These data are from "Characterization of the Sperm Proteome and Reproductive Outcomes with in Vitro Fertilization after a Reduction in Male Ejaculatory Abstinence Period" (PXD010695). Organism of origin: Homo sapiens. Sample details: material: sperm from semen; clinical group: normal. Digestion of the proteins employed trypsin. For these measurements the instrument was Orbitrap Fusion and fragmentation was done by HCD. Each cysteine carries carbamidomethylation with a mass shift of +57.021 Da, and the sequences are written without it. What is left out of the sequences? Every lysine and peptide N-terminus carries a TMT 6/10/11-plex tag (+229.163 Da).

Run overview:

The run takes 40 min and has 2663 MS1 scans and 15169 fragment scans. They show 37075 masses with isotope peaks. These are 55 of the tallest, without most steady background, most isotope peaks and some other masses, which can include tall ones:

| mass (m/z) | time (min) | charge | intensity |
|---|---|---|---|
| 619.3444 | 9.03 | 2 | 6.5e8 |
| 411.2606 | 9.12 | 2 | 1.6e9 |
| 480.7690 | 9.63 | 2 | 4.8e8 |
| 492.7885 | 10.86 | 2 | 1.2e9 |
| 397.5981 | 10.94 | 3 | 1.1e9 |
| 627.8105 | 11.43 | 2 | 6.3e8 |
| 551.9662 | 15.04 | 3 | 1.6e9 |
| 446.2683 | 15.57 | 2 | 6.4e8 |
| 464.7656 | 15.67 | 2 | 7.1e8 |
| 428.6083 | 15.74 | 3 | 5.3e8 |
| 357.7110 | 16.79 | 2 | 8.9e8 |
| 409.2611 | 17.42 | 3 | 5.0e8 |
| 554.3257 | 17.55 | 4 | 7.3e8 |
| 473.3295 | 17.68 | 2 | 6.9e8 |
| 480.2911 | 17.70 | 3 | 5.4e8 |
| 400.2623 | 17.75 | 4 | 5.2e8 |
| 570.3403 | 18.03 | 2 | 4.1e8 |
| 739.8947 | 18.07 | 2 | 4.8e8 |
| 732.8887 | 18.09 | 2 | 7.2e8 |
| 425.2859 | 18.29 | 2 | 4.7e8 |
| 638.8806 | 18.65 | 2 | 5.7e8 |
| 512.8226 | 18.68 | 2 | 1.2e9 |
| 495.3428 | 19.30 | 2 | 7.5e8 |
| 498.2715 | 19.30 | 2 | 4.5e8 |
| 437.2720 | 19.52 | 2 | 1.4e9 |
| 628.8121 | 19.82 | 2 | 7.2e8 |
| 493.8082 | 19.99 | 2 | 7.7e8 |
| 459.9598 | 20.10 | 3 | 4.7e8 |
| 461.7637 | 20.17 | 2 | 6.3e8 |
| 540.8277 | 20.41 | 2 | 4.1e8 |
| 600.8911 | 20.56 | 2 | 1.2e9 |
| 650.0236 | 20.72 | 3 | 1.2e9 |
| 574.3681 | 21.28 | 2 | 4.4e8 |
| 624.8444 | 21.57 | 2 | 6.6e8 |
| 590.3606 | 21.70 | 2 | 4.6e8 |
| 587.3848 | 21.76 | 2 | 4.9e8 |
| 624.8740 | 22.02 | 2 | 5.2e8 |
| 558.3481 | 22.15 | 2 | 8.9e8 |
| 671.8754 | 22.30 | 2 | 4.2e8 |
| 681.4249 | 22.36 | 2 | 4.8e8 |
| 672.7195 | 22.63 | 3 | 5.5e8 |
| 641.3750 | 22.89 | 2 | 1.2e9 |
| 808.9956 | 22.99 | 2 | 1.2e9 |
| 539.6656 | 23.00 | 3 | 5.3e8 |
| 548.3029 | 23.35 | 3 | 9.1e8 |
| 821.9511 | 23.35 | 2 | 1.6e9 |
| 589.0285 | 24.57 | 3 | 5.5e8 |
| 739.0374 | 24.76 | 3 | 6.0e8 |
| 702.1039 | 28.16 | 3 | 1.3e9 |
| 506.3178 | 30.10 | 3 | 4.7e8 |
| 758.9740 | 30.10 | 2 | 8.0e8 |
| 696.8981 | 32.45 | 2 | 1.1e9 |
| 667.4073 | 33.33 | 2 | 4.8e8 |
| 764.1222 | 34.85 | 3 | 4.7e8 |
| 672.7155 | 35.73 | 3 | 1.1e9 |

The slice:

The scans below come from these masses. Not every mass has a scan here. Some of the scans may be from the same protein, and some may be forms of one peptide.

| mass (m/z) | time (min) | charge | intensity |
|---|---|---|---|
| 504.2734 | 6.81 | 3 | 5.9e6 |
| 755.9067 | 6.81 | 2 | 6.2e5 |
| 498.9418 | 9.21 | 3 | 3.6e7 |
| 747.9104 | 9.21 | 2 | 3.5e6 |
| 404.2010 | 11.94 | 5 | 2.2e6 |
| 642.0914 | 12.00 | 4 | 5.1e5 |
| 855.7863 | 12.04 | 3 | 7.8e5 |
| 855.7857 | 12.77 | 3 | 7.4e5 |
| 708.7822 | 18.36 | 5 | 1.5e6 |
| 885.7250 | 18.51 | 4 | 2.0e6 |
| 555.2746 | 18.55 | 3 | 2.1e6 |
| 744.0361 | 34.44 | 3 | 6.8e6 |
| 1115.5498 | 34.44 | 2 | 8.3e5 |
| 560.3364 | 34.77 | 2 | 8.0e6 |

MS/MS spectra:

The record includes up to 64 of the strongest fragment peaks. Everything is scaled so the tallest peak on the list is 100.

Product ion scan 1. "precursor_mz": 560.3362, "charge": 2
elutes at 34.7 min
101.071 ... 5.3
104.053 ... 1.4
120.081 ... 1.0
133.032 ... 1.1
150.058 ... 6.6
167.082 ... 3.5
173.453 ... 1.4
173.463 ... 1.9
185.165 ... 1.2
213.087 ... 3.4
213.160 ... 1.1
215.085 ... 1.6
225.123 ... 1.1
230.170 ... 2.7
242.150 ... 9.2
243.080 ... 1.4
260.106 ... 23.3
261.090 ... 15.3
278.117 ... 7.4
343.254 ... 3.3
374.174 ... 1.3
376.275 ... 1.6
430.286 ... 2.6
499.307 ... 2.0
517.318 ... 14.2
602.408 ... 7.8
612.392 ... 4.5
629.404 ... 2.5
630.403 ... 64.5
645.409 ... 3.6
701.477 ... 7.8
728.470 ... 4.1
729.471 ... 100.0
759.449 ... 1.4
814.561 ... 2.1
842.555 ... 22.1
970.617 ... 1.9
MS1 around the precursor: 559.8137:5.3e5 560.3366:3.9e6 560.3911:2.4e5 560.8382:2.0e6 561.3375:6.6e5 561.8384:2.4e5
Assigned peaks: imm Q = 101.071 | imm M = 104.053 | y1 = 150.058 | internal LV-28 = 185.165 | internal LV = 213.160 | tag ion = 230.170 | internal IQ = 242.150 | y2-18 = 260.106 | y2-17 = 261.090 | y2 = 278.117 | b1 = 343.254 | y3-17 = 374.174 | b2 = 430.286 | b3-18 = 499.307 | b3 = 517.318 | a4 = 602.408 | b4-18 = 612.392 | b4 = 630.403 | a5 = 701.477 | b5 = 729.471 | a6 = 814.561 | b6 = 842.555 | b7 = 970.617
Candidate: LSSLVIQM, very strong
Source protein: A-kinase anchor protein 4 (AKAP4, Q5JQC9)

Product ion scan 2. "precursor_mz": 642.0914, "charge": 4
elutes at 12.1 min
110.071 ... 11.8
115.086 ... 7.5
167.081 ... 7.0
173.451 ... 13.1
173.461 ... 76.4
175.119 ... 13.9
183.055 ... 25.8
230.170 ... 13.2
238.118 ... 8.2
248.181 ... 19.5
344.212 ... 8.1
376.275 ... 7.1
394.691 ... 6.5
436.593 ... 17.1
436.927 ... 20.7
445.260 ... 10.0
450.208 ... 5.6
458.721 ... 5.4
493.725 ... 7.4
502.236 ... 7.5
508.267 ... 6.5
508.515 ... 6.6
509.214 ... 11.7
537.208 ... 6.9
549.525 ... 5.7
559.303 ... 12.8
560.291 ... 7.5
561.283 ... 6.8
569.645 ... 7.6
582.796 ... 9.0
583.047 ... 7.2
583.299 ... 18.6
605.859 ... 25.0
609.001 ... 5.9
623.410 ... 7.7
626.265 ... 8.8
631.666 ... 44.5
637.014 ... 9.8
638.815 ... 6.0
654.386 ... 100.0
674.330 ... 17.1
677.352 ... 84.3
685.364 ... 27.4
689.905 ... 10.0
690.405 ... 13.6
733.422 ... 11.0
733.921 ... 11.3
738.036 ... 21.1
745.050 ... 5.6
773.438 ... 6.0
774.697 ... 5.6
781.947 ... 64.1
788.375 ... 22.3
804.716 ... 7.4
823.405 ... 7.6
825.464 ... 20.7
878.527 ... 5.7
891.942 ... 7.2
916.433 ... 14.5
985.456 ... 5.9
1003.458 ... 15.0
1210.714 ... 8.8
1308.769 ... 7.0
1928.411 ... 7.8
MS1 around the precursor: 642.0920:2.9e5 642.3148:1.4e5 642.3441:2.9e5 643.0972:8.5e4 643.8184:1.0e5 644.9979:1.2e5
Assigned peaks: y1 = 175.119 | tag ion = 230.170 | b1 = 344.212 | y10^3+ = 436.593 | y10^3+ 13C = 436.927 | b2 = 445.260 | b3 = 559.303 | y9^2+ = 605.859 | internal PPAK = 623.410 | y10^2+ = 654.386 | b4 = 674.330 | y6 = 685.364 | y11^2+ = 689.905 | y11^2+ 13C = 690.405 | y12^2+ = 733.422 | y12^2+ 13C = 733.921 | y13-17^2+ = 773.438 | y13^2+ = 781.947 | b5 = 788.375 | y14^2+ = 825.464 | b6 = 916.433 | b7-18 = 985.456 | b7 = 1003.458 | y9 = 1210.714
Candidate: NTNN[+0.9840]NQSPSAPPAKPPSTQR, moderate; else NTN[+0.9840]NNQSPSAPPAKPPSTQR, very weak
Source protein: A-kinase anchor protein 4 (AKAP4, Q5JQC9)

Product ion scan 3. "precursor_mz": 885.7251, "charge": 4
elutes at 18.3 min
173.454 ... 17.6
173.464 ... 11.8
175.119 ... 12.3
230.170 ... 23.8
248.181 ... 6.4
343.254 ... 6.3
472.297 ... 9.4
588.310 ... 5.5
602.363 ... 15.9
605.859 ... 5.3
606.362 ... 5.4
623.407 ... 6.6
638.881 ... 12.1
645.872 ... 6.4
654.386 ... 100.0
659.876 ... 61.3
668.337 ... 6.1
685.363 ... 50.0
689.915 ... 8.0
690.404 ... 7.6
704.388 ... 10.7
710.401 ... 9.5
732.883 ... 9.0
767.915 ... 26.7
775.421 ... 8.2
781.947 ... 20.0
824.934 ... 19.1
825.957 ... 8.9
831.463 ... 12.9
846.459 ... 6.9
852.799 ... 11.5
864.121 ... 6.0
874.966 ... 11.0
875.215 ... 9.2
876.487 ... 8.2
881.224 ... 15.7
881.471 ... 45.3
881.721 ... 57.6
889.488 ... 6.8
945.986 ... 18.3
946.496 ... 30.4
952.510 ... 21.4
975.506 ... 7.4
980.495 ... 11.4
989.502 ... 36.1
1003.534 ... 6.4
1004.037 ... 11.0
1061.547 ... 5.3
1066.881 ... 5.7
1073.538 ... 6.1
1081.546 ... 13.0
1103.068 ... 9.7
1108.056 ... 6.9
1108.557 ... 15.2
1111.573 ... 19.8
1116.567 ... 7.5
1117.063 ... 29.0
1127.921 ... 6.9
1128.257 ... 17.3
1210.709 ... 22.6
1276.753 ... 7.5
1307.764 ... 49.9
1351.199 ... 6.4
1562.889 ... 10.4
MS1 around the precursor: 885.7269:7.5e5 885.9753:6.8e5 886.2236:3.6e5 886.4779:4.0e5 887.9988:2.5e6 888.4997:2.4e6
Assigned peaks: y1 = 175.119 | tag ion = 230.170 | b1 = 343.254 | b2 = 472.297 | y5 = 588.310 | b7^2+ = 602.363 | y9^2+ = 605.859 | y9^2+ 13C = 606.362 | internal PPAK = 623.407 | y10-17^2+ = 645.872 | y10^2+ = 654.386 | b8^2+ = 659.876 | y6-17 = 668.337 | y6 = 685.363 | b4 = 704.388 | b9^2+ = 710.401 | b5 = 775.421 | y13^2+ = 781.947 | b6 = 846.459 | p-17^4+ = 881.224 | b12^2+ = 881.471 | y15^2+ = 889.488 | b14-17^2+ = 980.495 | y17^2+ = 1003.534 | y17^2+ 13C = 1004.037 | b17-17^2+ = 1108.056 | b17-17^2+ 13C = 1108.557 | b17^2+ = 1116.567 | b17^2+ 13C = 1117.063 | y9 = 1210.709 | y10 = 1307.764 | y13 = 1562.889
Candidate: LEMTAAKN[+0.9840]TNNNQSPSAPPAKPPSTQR picked at isotope +1, moderate; else LEMTAAKNTN[+0.9840]NNQSPSAPPAKPPSTQR picked at isotope +1, very weak; else LEMTAAKNTNNN[+0.9840]QSPSAPPAKPPSTQR picked at isotope +1, very weak
Source protein: A-kinase anchor protein 4 (AKAP4, Q5JQC9)

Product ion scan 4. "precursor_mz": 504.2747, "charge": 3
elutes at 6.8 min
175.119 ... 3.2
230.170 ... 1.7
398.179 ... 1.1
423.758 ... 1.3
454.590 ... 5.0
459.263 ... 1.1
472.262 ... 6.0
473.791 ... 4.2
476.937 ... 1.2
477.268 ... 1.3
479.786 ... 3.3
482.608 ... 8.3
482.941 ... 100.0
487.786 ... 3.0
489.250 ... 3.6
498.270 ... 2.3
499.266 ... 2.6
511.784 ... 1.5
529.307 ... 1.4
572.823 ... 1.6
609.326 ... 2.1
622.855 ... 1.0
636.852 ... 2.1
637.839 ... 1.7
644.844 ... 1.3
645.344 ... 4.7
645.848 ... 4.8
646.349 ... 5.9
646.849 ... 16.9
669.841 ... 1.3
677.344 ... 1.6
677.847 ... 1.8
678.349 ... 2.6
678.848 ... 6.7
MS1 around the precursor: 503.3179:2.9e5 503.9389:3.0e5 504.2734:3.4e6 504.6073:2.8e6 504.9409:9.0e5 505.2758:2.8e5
Assigned peaks: y1 = 175.119 | tag ion = 230.170 | b4^2+ = 423.758 | y6-64^2+ = 479.786 | p-64^3+ = 482.941 | b5^2+ = 487.786 | b3 = 489.250 | p-18^3+ = 498.270 | y6^2+ = 511.784
Candidate: SGDKQM[+15.9949]SQR, strong
Source protein: A-kinase anchor protein 4 (AKAP4, Q5JQC9)

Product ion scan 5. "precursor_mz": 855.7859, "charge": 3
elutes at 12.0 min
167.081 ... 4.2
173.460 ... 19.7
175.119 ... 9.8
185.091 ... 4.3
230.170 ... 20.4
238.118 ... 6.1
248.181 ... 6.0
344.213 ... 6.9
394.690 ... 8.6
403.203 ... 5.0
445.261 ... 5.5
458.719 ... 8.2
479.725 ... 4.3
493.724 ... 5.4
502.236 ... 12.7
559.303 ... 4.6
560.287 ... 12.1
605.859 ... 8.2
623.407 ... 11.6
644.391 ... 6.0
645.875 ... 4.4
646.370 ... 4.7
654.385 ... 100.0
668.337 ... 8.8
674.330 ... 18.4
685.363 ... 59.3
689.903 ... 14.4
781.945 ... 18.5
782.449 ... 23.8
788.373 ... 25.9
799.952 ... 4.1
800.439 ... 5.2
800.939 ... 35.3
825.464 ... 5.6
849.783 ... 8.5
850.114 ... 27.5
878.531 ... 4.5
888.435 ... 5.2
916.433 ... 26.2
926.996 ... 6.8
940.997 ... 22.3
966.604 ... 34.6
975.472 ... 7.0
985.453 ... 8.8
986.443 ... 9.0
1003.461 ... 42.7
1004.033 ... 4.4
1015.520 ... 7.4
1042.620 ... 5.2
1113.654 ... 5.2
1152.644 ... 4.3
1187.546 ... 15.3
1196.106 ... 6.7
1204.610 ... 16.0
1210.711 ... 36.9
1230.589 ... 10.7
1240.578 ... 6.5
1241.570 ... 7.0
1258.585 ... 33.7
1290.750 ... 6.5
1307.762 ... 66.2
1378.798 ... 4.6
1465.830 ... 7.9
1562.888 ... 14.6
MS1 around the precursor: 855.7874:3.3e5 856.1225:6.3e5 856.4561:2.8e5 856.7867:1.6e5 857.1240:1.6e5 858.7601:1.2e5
Assigned peaks: internal SP-18 = 167.081 | y1 = 175.119 | internal SP = 185.091 | tag ion = 230.170 | b1 = 344.213 | b2 = 445.261 | b3 = 560.287 | y9^2+ = 605.859 | internal PPAK = 623.407 | y10-17^2+ = 645.875 | y10^2+ = 654.385 | y6-17 = 668.337 | b4 = 674.330 | y6 = 685.363 | y11^2+ = 689.903 | y13^2+ = 781.945 | y13^2+ 13C = 782.449 | b5 = 788.373 | y14^2+ = 825.464 | p-18^3+ = 849.783 | p-17^3+ = 850.114 | a6 = 888.435 | b6 = 916.433 | b14^2+ = 940.997 | a7 = 975.472 | b7-18 = 985.453 | b7-17 = 986.443 | b7 = 1003.461 | y7 = 1042.620 | y8 = 1113.654 | b9 = 1187.546 | y9 = 1210.711 | a10 = 1230.589 | b10-18 = 1240.578 | b10-17 = 1241.570 | b10 = 1258.585 | y10 = 1307.762 | y11 = 1378.798 | y12 = 1465.830 | y13 = 1562.888
Candidate: NTN[+0.9840]NNQSPSAPPAKPPSTQR, weak; else NTNN[+0.9840]NQSPSAPPAKPPSTQR, weak
Source protein: A-kinase anchor protein 4 (AKAP4, Q5JQC9)

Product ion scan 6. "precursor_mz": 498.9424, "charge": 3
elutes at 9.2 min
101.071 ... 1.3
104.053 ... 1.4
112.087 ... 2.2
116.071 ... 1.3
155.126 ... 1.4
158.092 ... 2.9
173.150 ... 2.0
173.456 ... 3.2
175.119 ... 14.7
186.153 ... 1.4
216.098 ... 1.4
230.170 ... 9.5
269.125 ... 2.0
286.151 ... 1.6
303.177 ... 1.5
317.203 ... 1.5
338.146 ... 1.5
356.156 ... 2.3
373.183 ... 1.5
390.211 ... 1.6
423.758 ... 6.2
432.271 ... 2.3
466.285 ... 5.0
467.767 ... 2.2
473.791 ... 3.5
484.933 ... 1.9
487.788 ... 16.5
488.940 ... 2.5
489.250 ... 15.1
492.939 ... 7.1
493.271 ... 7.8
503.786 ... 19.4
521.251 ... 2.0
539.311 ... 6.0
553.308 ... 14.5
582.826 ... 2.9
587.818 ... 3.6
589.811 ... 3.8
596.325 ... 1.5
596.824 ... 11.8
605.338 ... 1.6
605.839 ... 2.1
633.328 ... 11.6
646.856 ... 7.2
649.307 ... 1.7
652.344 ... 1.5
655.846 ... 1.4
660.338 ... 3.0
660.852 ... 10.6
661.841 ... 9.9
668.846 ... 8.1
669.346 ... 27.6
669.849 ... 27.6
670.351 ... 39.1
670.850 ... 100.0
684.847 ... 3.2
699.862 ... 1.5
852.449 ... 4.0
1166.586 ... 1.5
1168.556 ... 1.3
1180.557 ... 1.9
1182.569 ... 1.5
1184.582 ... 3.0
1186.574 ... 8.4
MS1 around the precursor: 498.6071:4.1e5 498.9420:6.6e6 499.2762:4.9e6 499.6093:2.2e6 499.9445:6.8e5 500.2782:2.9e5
Relative to scan 4, this peptide measures about 16.00 Da lighter. Shared peaks include that scan's b3, b4^2+, b5^2+ and y1. Shifted by that mass, divided by the ion's charge: that scan's y6^2+ to 503.786.
Assigned peaks: imm Q = 101.071 | imm M = 104.053 | imm R-17 = 112.087 | y1-17 = 158.092 | y1 = 175.119 | tag ion = 230.170 | y2-17 = 286.151 | y2 = 303.177 | b1 = 317.203 | y3-17 = 373.183 | y3 = 390.211 | b4^2+ = 423.758 | b5^2+ = 487.788 | b3 = 489.250 | p-18^3+ = 492.939 | p-17^3+ = 493.271 | y6^2+ = 503.786 | y4 = 521.251 | b6^2+ = 553.308 | b7-18^2+ = 587.818 | y8^2+ = 589.811 | b7^2+ = 596.824 | y5 = 649.307 | b8-17^2+ = 652.344 | b8^2+ = 660.852
Candidate: SGDKQMSQR, very strong
Source protein: A-kinase anchor protein 4 (AKAP4, Q5JQC9)

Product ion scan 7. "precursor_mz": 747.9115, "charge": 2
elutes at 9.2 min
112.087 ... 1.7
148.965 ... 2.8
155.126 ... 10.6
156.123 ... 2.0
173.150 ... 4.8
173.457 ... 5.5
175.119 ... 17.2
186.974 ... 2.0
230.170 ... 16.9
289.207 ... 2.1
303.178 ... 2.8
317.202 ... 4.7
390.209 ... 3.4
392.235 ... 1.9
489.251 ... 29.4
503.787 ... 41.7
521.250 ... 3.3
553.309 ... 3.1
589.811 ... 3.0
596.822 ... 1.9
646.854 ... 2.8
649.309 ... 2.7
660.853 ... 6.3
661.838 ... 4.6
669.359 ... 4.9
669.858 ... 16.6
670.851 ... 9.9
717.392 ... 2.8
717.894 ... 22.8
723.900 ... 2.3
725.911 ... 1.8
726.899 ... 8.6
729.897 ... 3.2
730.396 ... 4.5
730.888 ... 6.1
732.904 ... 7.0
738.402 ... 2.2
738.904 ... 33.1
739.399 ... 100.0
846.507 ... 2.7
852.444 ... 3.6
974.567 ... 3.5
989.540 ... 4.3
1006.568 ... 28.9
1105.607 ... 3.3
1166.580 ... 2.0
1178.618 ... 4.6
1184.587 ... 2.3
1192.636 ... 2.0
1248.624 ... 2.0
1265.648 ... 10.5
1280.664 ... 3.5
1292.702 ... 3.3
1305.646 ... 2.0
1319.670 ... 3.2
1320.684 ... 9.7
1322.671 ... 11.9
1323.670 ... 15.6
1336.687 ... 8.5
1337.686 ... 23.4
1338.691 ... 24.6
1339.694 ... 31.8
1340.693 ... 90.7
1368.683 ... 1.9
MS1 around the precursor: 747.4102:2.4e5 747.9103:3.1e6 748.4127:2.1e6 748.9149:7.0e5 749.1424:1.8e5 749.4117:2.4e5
The same neutral mass as scan 6, in a different charge state and at about the same time. Shared peaks include scan 6's b8^2+, y1, y2, y3, y4, y5, y6^2+ and y8^2+.
Assigned peaks: imm R-17 = 112.087 | y1 = 175.119 | tag ion = 230.170 | a1 = 289.207 | y2 = 303.178 | b1 = 317.202 | y3 = 390.209 | b3 = 489.251 | y6^2+ = 503.787 | y4 = 521.250 | b6^2+ = 553.309 | y8^2+ = 589.811 | b7^2+ = 596.822 | y5 = 649.309 | b8^2+ = 660.853 | p-18^2+ = 738.904 | p-17^2+ = 739.399 | b4 = 846.507 | b5 = 974.567 | y6-17 = 989.540 | y6 = 1006.568 | b6 = 1105.607 | y8 = 1178.618 | b7 = 1192.636
Candidate: SGDKQMSQR, very strong
Source protein: A-kinase anchor protein 4 (AKAP4, Q5JQC9)

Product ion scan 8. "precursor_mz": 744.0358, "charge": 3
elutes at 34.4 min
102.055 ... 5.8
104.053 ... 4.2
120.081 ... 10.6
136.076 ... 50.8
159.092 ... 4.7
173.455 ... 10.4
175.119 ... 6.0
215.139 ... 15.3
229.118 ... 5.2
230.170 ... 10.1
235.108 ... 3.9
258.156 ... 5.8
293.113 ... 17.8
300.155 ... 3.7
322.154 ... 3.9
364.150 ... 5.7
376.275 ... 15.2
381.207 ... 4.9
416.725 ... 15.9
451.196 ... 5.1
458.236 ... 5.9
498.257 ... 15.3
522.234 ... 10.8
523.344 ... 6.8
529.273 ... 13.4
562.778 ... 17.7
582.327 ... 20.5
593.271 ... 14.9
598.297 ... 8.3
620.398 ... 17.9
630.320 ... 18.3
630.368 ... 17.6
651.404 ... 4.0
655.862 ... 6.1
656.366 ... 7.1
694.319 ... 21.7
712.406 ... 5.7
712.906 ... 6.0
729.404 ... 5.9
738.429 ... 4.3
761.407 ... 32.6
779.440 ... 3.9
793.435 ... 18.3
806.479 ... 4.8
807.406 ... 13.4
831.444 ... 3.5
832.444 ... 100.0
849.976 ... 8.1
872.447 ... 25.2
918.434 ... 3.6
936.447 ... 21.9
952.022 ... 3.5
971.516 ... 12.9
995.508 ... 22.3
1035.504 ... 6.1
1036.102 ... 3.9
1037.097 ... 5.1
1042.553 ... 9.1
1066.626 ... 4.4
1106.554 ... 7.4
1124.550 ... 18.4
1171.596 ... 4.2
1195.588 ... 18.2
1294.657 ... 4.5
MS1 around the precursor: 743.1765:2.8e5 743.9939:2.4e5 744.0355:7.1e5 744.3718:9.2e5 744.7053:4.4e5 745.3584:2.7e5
Assigned peaks: imm E = 102.055 | imm M = 104.053 | imm Y = 136.076 | y1 = 175.119 | internal LT = 215.139 | internal VE = 229.118 | tag ion = 230.170 | internal AY = 235.108 | y2-64 = 258.156 | internal YE = 293.113 | internal EAV = 300.155 | y2 = 322.154 | internal AYE = 364.150 | y3 = 451.196 | y4-64 = 458.236 | y4 = 522.234 | y5-64 = 529.273 | y5 = 593.271 | y6-64 = 630.320 | b4 = 630.368 | y6 = 694.319 | b5 = 761.407 | y7 = 807.406 | b6 = 832.444 | y8-64 = 872.447 | y8-18 = 918.434 | y8 = 936.447 | y9-64 = 971.516 | b7 = 995.508 | y10-64 = 1042.553 | y10 = 1106.554 | b8 = 1124.550 | y11-64 = 1171.596 | b9 = 1195.588 | b10 = 1294.657
Candidate: IASEMAYEAVELTAAEM[+15.9949]R, very strong
Source protein: A-kinase anchor protein 4 (AKAP4, Q5JQC9)

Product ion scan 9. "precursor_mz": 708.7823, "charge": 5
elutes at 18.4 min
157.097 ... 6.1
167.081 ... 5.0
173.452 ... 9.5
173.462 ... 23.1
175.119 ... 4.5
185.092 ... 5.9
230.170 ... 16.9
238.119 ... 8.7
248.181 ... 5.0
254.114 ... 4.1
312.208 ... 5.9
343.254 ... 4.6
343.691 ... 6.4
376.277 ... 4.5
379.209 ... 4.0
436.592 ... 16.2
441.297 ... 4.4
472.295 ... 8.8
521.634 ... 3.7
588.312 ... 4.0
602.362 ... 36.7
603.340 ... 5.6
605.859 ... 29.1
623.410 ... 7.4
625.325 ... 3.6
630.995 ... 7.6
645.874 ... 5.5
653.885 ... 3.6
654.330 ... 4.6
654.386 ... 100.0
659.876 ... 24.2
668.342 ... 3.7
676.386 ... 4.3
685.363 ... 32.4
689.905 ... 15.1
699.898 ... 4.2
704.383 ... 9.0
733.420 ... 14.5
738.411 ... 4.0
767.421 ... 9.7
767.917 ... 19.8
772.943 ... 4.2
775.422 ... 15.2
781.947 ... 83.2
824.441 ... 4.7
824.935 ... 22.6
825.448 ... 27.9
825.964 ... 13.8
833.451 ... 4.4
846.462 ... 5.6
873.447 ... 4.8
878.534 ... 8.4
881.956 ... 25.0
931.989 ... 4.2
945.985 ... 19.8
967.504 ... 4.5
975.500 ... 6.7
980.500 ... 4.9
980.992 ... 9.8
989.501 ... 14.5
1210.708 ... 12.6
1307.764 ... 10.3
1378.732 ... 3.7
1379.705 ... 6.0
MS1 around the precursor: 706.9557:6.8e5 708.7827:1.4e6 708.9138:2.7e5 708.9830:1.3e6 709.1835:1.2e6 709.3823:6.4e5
Assigned peaks: internal SP-28 = 157.097 | internal SP-18 = 167.081 | y1 = 175.119 | internal SP = 185.092 | tag ion = 230.170 | b1 = 343.254 | y10^3+ = 436.592 | b2 = 472.295 | y13^3+ = 521.634 | y5 = 588.312 | b7^2+ = 602.362 | b3 = 603.340 | y9^2+ = 605.859 | internal PPAK = 623.410 | y10-17^2+ = 645.874 | y10^2+ = 654.386 | b8^2+ = 659.876 | y6-17 = 668.342 | a4 = 676.386 | y6 = 685.363 | y11^2+ = 689.905 | b4 = 704.383 | y12^2+ = 733.420 | b10^2+ = 767.421 | b10^2+ 13C = 767.917 | y13-18^2+ = 772.943 | b5 = 775.422 | y13^2+ = 781.947 | b11^2+ = 824.441 | b11^2+ 13C = 824.935 | b6 = 846.462 | b14-17^2+ = 980.500 | y9 = 1210.708 | y10 = 1307.764
Candidate: LEMTAAKN[+0.9840]TNNNQSPSAPPAKPPSTQR picked at isotope +1, moderate; else LEMTAAKNTN[+0.9840]NNQSPSAPPAKPPSTQR picked at isotope +1, very weak
Source protein: A-kinase anchor protein 4 (AKAP4, Q5JQC9)

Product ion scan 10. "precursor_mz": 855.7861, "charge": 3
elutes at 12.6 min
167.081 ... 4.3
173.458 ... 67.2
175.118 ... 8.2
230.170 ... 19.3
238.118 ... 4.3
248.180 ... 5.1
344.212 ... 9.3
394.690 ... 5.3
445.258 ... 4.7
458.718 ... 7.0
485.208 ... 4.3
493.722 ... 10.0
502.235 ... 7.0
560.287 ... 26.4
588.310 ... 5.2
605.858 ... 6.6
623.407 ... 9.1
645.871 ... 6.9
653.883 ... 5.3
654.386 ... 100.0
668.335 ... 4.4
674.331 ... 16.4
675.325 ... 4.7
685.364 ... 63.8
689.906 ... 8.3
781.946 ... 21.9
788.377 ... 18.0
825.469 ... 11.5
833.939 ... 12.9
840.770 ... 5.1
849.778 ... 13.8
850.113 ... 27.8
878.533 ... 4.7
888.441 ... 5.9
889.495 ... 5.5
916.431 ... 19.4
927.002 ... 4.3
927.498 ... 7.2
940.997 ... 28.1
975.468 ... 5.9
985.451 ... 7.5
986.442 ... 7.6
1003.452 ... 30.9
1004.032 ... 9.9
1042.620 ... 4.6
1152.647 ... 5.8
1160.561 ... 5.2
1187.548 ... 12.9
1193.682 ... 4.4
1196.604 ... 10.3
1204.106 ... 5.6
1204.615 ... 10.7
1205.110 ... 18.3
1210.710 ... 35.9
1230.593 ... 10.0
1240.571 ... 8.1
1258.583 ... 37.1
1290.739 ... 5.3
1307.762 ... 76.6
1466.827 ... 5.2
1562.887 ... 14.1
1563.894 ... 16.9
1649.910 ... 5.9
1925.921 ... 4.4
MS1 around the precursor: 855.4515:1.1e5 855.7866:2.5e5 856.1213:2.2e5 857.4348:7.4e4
Assigned peaks: y1 = 175.118 | tag ion = 230.170 | b1 = 344.212 | b2 = 445.258 | b3 = 560.287 | y5 = 588.310 | y9^2+ = 605.858 | internal PPAK = 623.407 | y10-17^2+ = 645.871 | y10^2+ = 654.386 | y6-17 = 668.335 | b4 = 674.331 | y6 = 685.364 | y11^2+ = 689.906 | y13^2+ = 781.946 | b5 = 788.377 | y14^2+ = 825.469 | p-18^3+ = 849.778 | p-17^3+ = 850.113 | a6 = 888.441 | y15^2+ = 889.495 | b6 = 916.431 | b14^2+ = 940.997 | b7-18 = 985.451 | b7-17 = 986.442 | y7 = 1042.620 | b9 = 1187.548 | y9-17 = 1193.682 | y9 = 1210.710 | a10 = 1230.593 | b10-18 = 1240.571 | b10 = 1258.583 | y10-17 = 1290.739 | y10 = 1307.762 | y13 = 1562.887 | y13 13C = 1563.894 | y14 = 1649.910
Candidate: NTN[+0.9840]NNQSPSAPPAKPPSTQR, strong
Source protein: A-kinase anchor protein 4 (AKAP4, Q5JQC9)

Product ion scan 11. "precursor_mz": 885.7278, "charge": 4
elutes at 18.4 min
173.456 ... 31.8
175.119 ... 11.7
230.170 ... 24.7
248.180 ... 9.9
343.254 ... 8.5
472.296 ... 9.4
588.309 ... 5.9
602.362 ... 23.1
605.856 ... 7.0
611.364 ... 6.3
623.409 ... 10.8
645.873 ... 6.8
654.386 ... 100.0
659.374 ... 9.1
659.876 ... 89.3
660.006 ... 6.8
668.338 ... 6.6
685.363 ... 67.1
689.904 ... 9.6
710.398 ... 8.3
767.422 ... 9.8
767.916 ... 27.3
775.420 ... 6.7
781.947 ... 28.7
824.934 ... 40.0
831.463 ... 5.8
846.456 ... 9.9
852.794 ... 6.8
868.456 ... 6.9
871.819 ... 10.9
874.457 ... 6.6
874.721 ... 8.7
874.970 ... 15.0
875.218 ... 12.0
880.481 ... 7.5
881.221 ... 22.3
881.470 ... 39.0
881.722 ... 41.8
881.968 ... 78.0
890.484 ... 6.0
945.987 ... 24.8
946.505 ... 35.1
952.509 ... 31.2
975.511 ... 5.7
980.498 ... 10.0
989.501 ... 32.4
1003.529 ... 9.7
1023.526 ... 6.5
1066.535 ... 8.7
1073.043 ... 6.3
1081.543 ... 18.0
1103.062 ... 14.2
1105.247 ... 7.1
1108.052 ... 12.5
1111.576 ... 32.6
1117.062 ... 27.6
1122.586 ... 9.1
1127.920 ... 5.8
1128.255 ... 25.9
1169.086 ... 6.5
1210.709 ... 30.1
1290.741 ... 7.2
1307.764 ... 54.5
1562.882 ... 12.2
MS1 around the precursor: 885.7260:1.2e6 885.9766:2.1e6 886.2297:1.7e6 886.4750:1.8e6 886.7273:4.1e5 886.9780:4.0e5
Assigned peaks: y1 = 175.119 | tag ion = 230.170 | b1 = 343.254 | b2 = 472.296 | y5 = 588.309 | b7^2+ = 602.362 | y9^2+ = 605.856 | internal PPAK = 623.409 | y10-17^2+ = 645.873 | y10^2+ = 654.386 | b8^2+ = 659.876 | y6-17 = 668.338 | y6 = 685.363 | y11^2+ = 689.904 | b9^2+ = 710.398 | b10^2+ = 767.422 | b10^2+ 13C = 767.916 | b5 = 775.420 | y13^2+ = 781.947 | b6 = 846.456 | y15-18^2+ = 880.481 | p-17^4+ = 881.221 | b12^2+ = 881.470 | b12^2+ 13C = 881.968 | y16^2+ = 946.505 | b14-17^2+ = 980.498 | y17^2+ = 1003.529 | b17-17^2+ = 1108.052 | y9 = 1210.709 | y10-17 = 1290.741 | y10 = 1307.764 | y13 = 1562.882
Candidate: LEMTAAKN[+0.9840]TNNNQSPSAPPAKPPSTQR picked at isotope +1, moderate; else LEMTAAKNTN[+0.9840]NNQSPSAPPAKPPSTQR picked at isotope +1, very weak
Source protein: A-kinase anchor protein 4 (AKAP4, Q5JQC9)

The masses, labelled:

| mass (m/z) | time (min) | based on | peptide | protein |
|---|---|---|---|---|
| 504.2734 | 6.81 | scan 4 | SGDKQM[+15.9949]SQR | AKAP4 |
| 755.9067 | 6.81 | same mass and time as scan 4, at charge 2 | SGDKQM[+15.9949]SQR | AKAP4 |
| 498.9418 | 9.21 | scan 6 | SGDKQMSQR | AKAP4 |
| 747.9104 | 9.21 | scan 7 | SGDKQMSQR | AKAP4 |
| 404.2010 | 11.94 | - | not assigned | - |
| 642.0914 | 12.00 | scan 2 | NTNN[+0.9840]NQSPSAPPAKPPSTQR (site uncertain) | AKAP4 |
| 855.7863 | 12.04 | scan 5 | NTN[+0.9840]NNQSPSAPPAKPPSTQR (site uncertain) | AKAP4 |
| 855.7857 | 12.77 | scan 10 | NTN[+0.9840]NNQSPSAPPAKPPSTQR | AKAP4 |
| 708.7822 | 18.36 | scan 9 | LEMTAAKN[+0.9840]TNNNQSPSAPPAKPPSTQR picked at isotope +1 (uncertain) | AKAP4 |
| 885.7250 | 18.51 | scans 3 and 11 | LEMTAAKN[+0.9840]TNNNQSPSAPPAKPPSTQR picked at isotope +1 (uncertain) | AKAP4 |
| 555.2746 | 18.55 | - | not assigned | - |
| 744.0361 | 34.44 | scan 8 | IASEMAYEAVELTAAEM[+15.9949]R | AKAP4 |
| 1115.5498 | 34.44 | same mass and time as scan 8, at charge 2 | IASEMAYEAVELTAAEM[+15.9949]R | AKAP4 |
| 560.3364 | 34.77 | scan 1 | LSSLVIQM | AKAP4 |

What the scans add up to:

- Scans 1, 2, 3, 4, 5, 6, 7, 8, 9, 10 and 11: 5 peptides of A-kinase anchor protein 4 (AKAP4, Q5JQC9). These scans cover residues 177-203, 224-231, 270-287 and 312-320 of its 854 residues.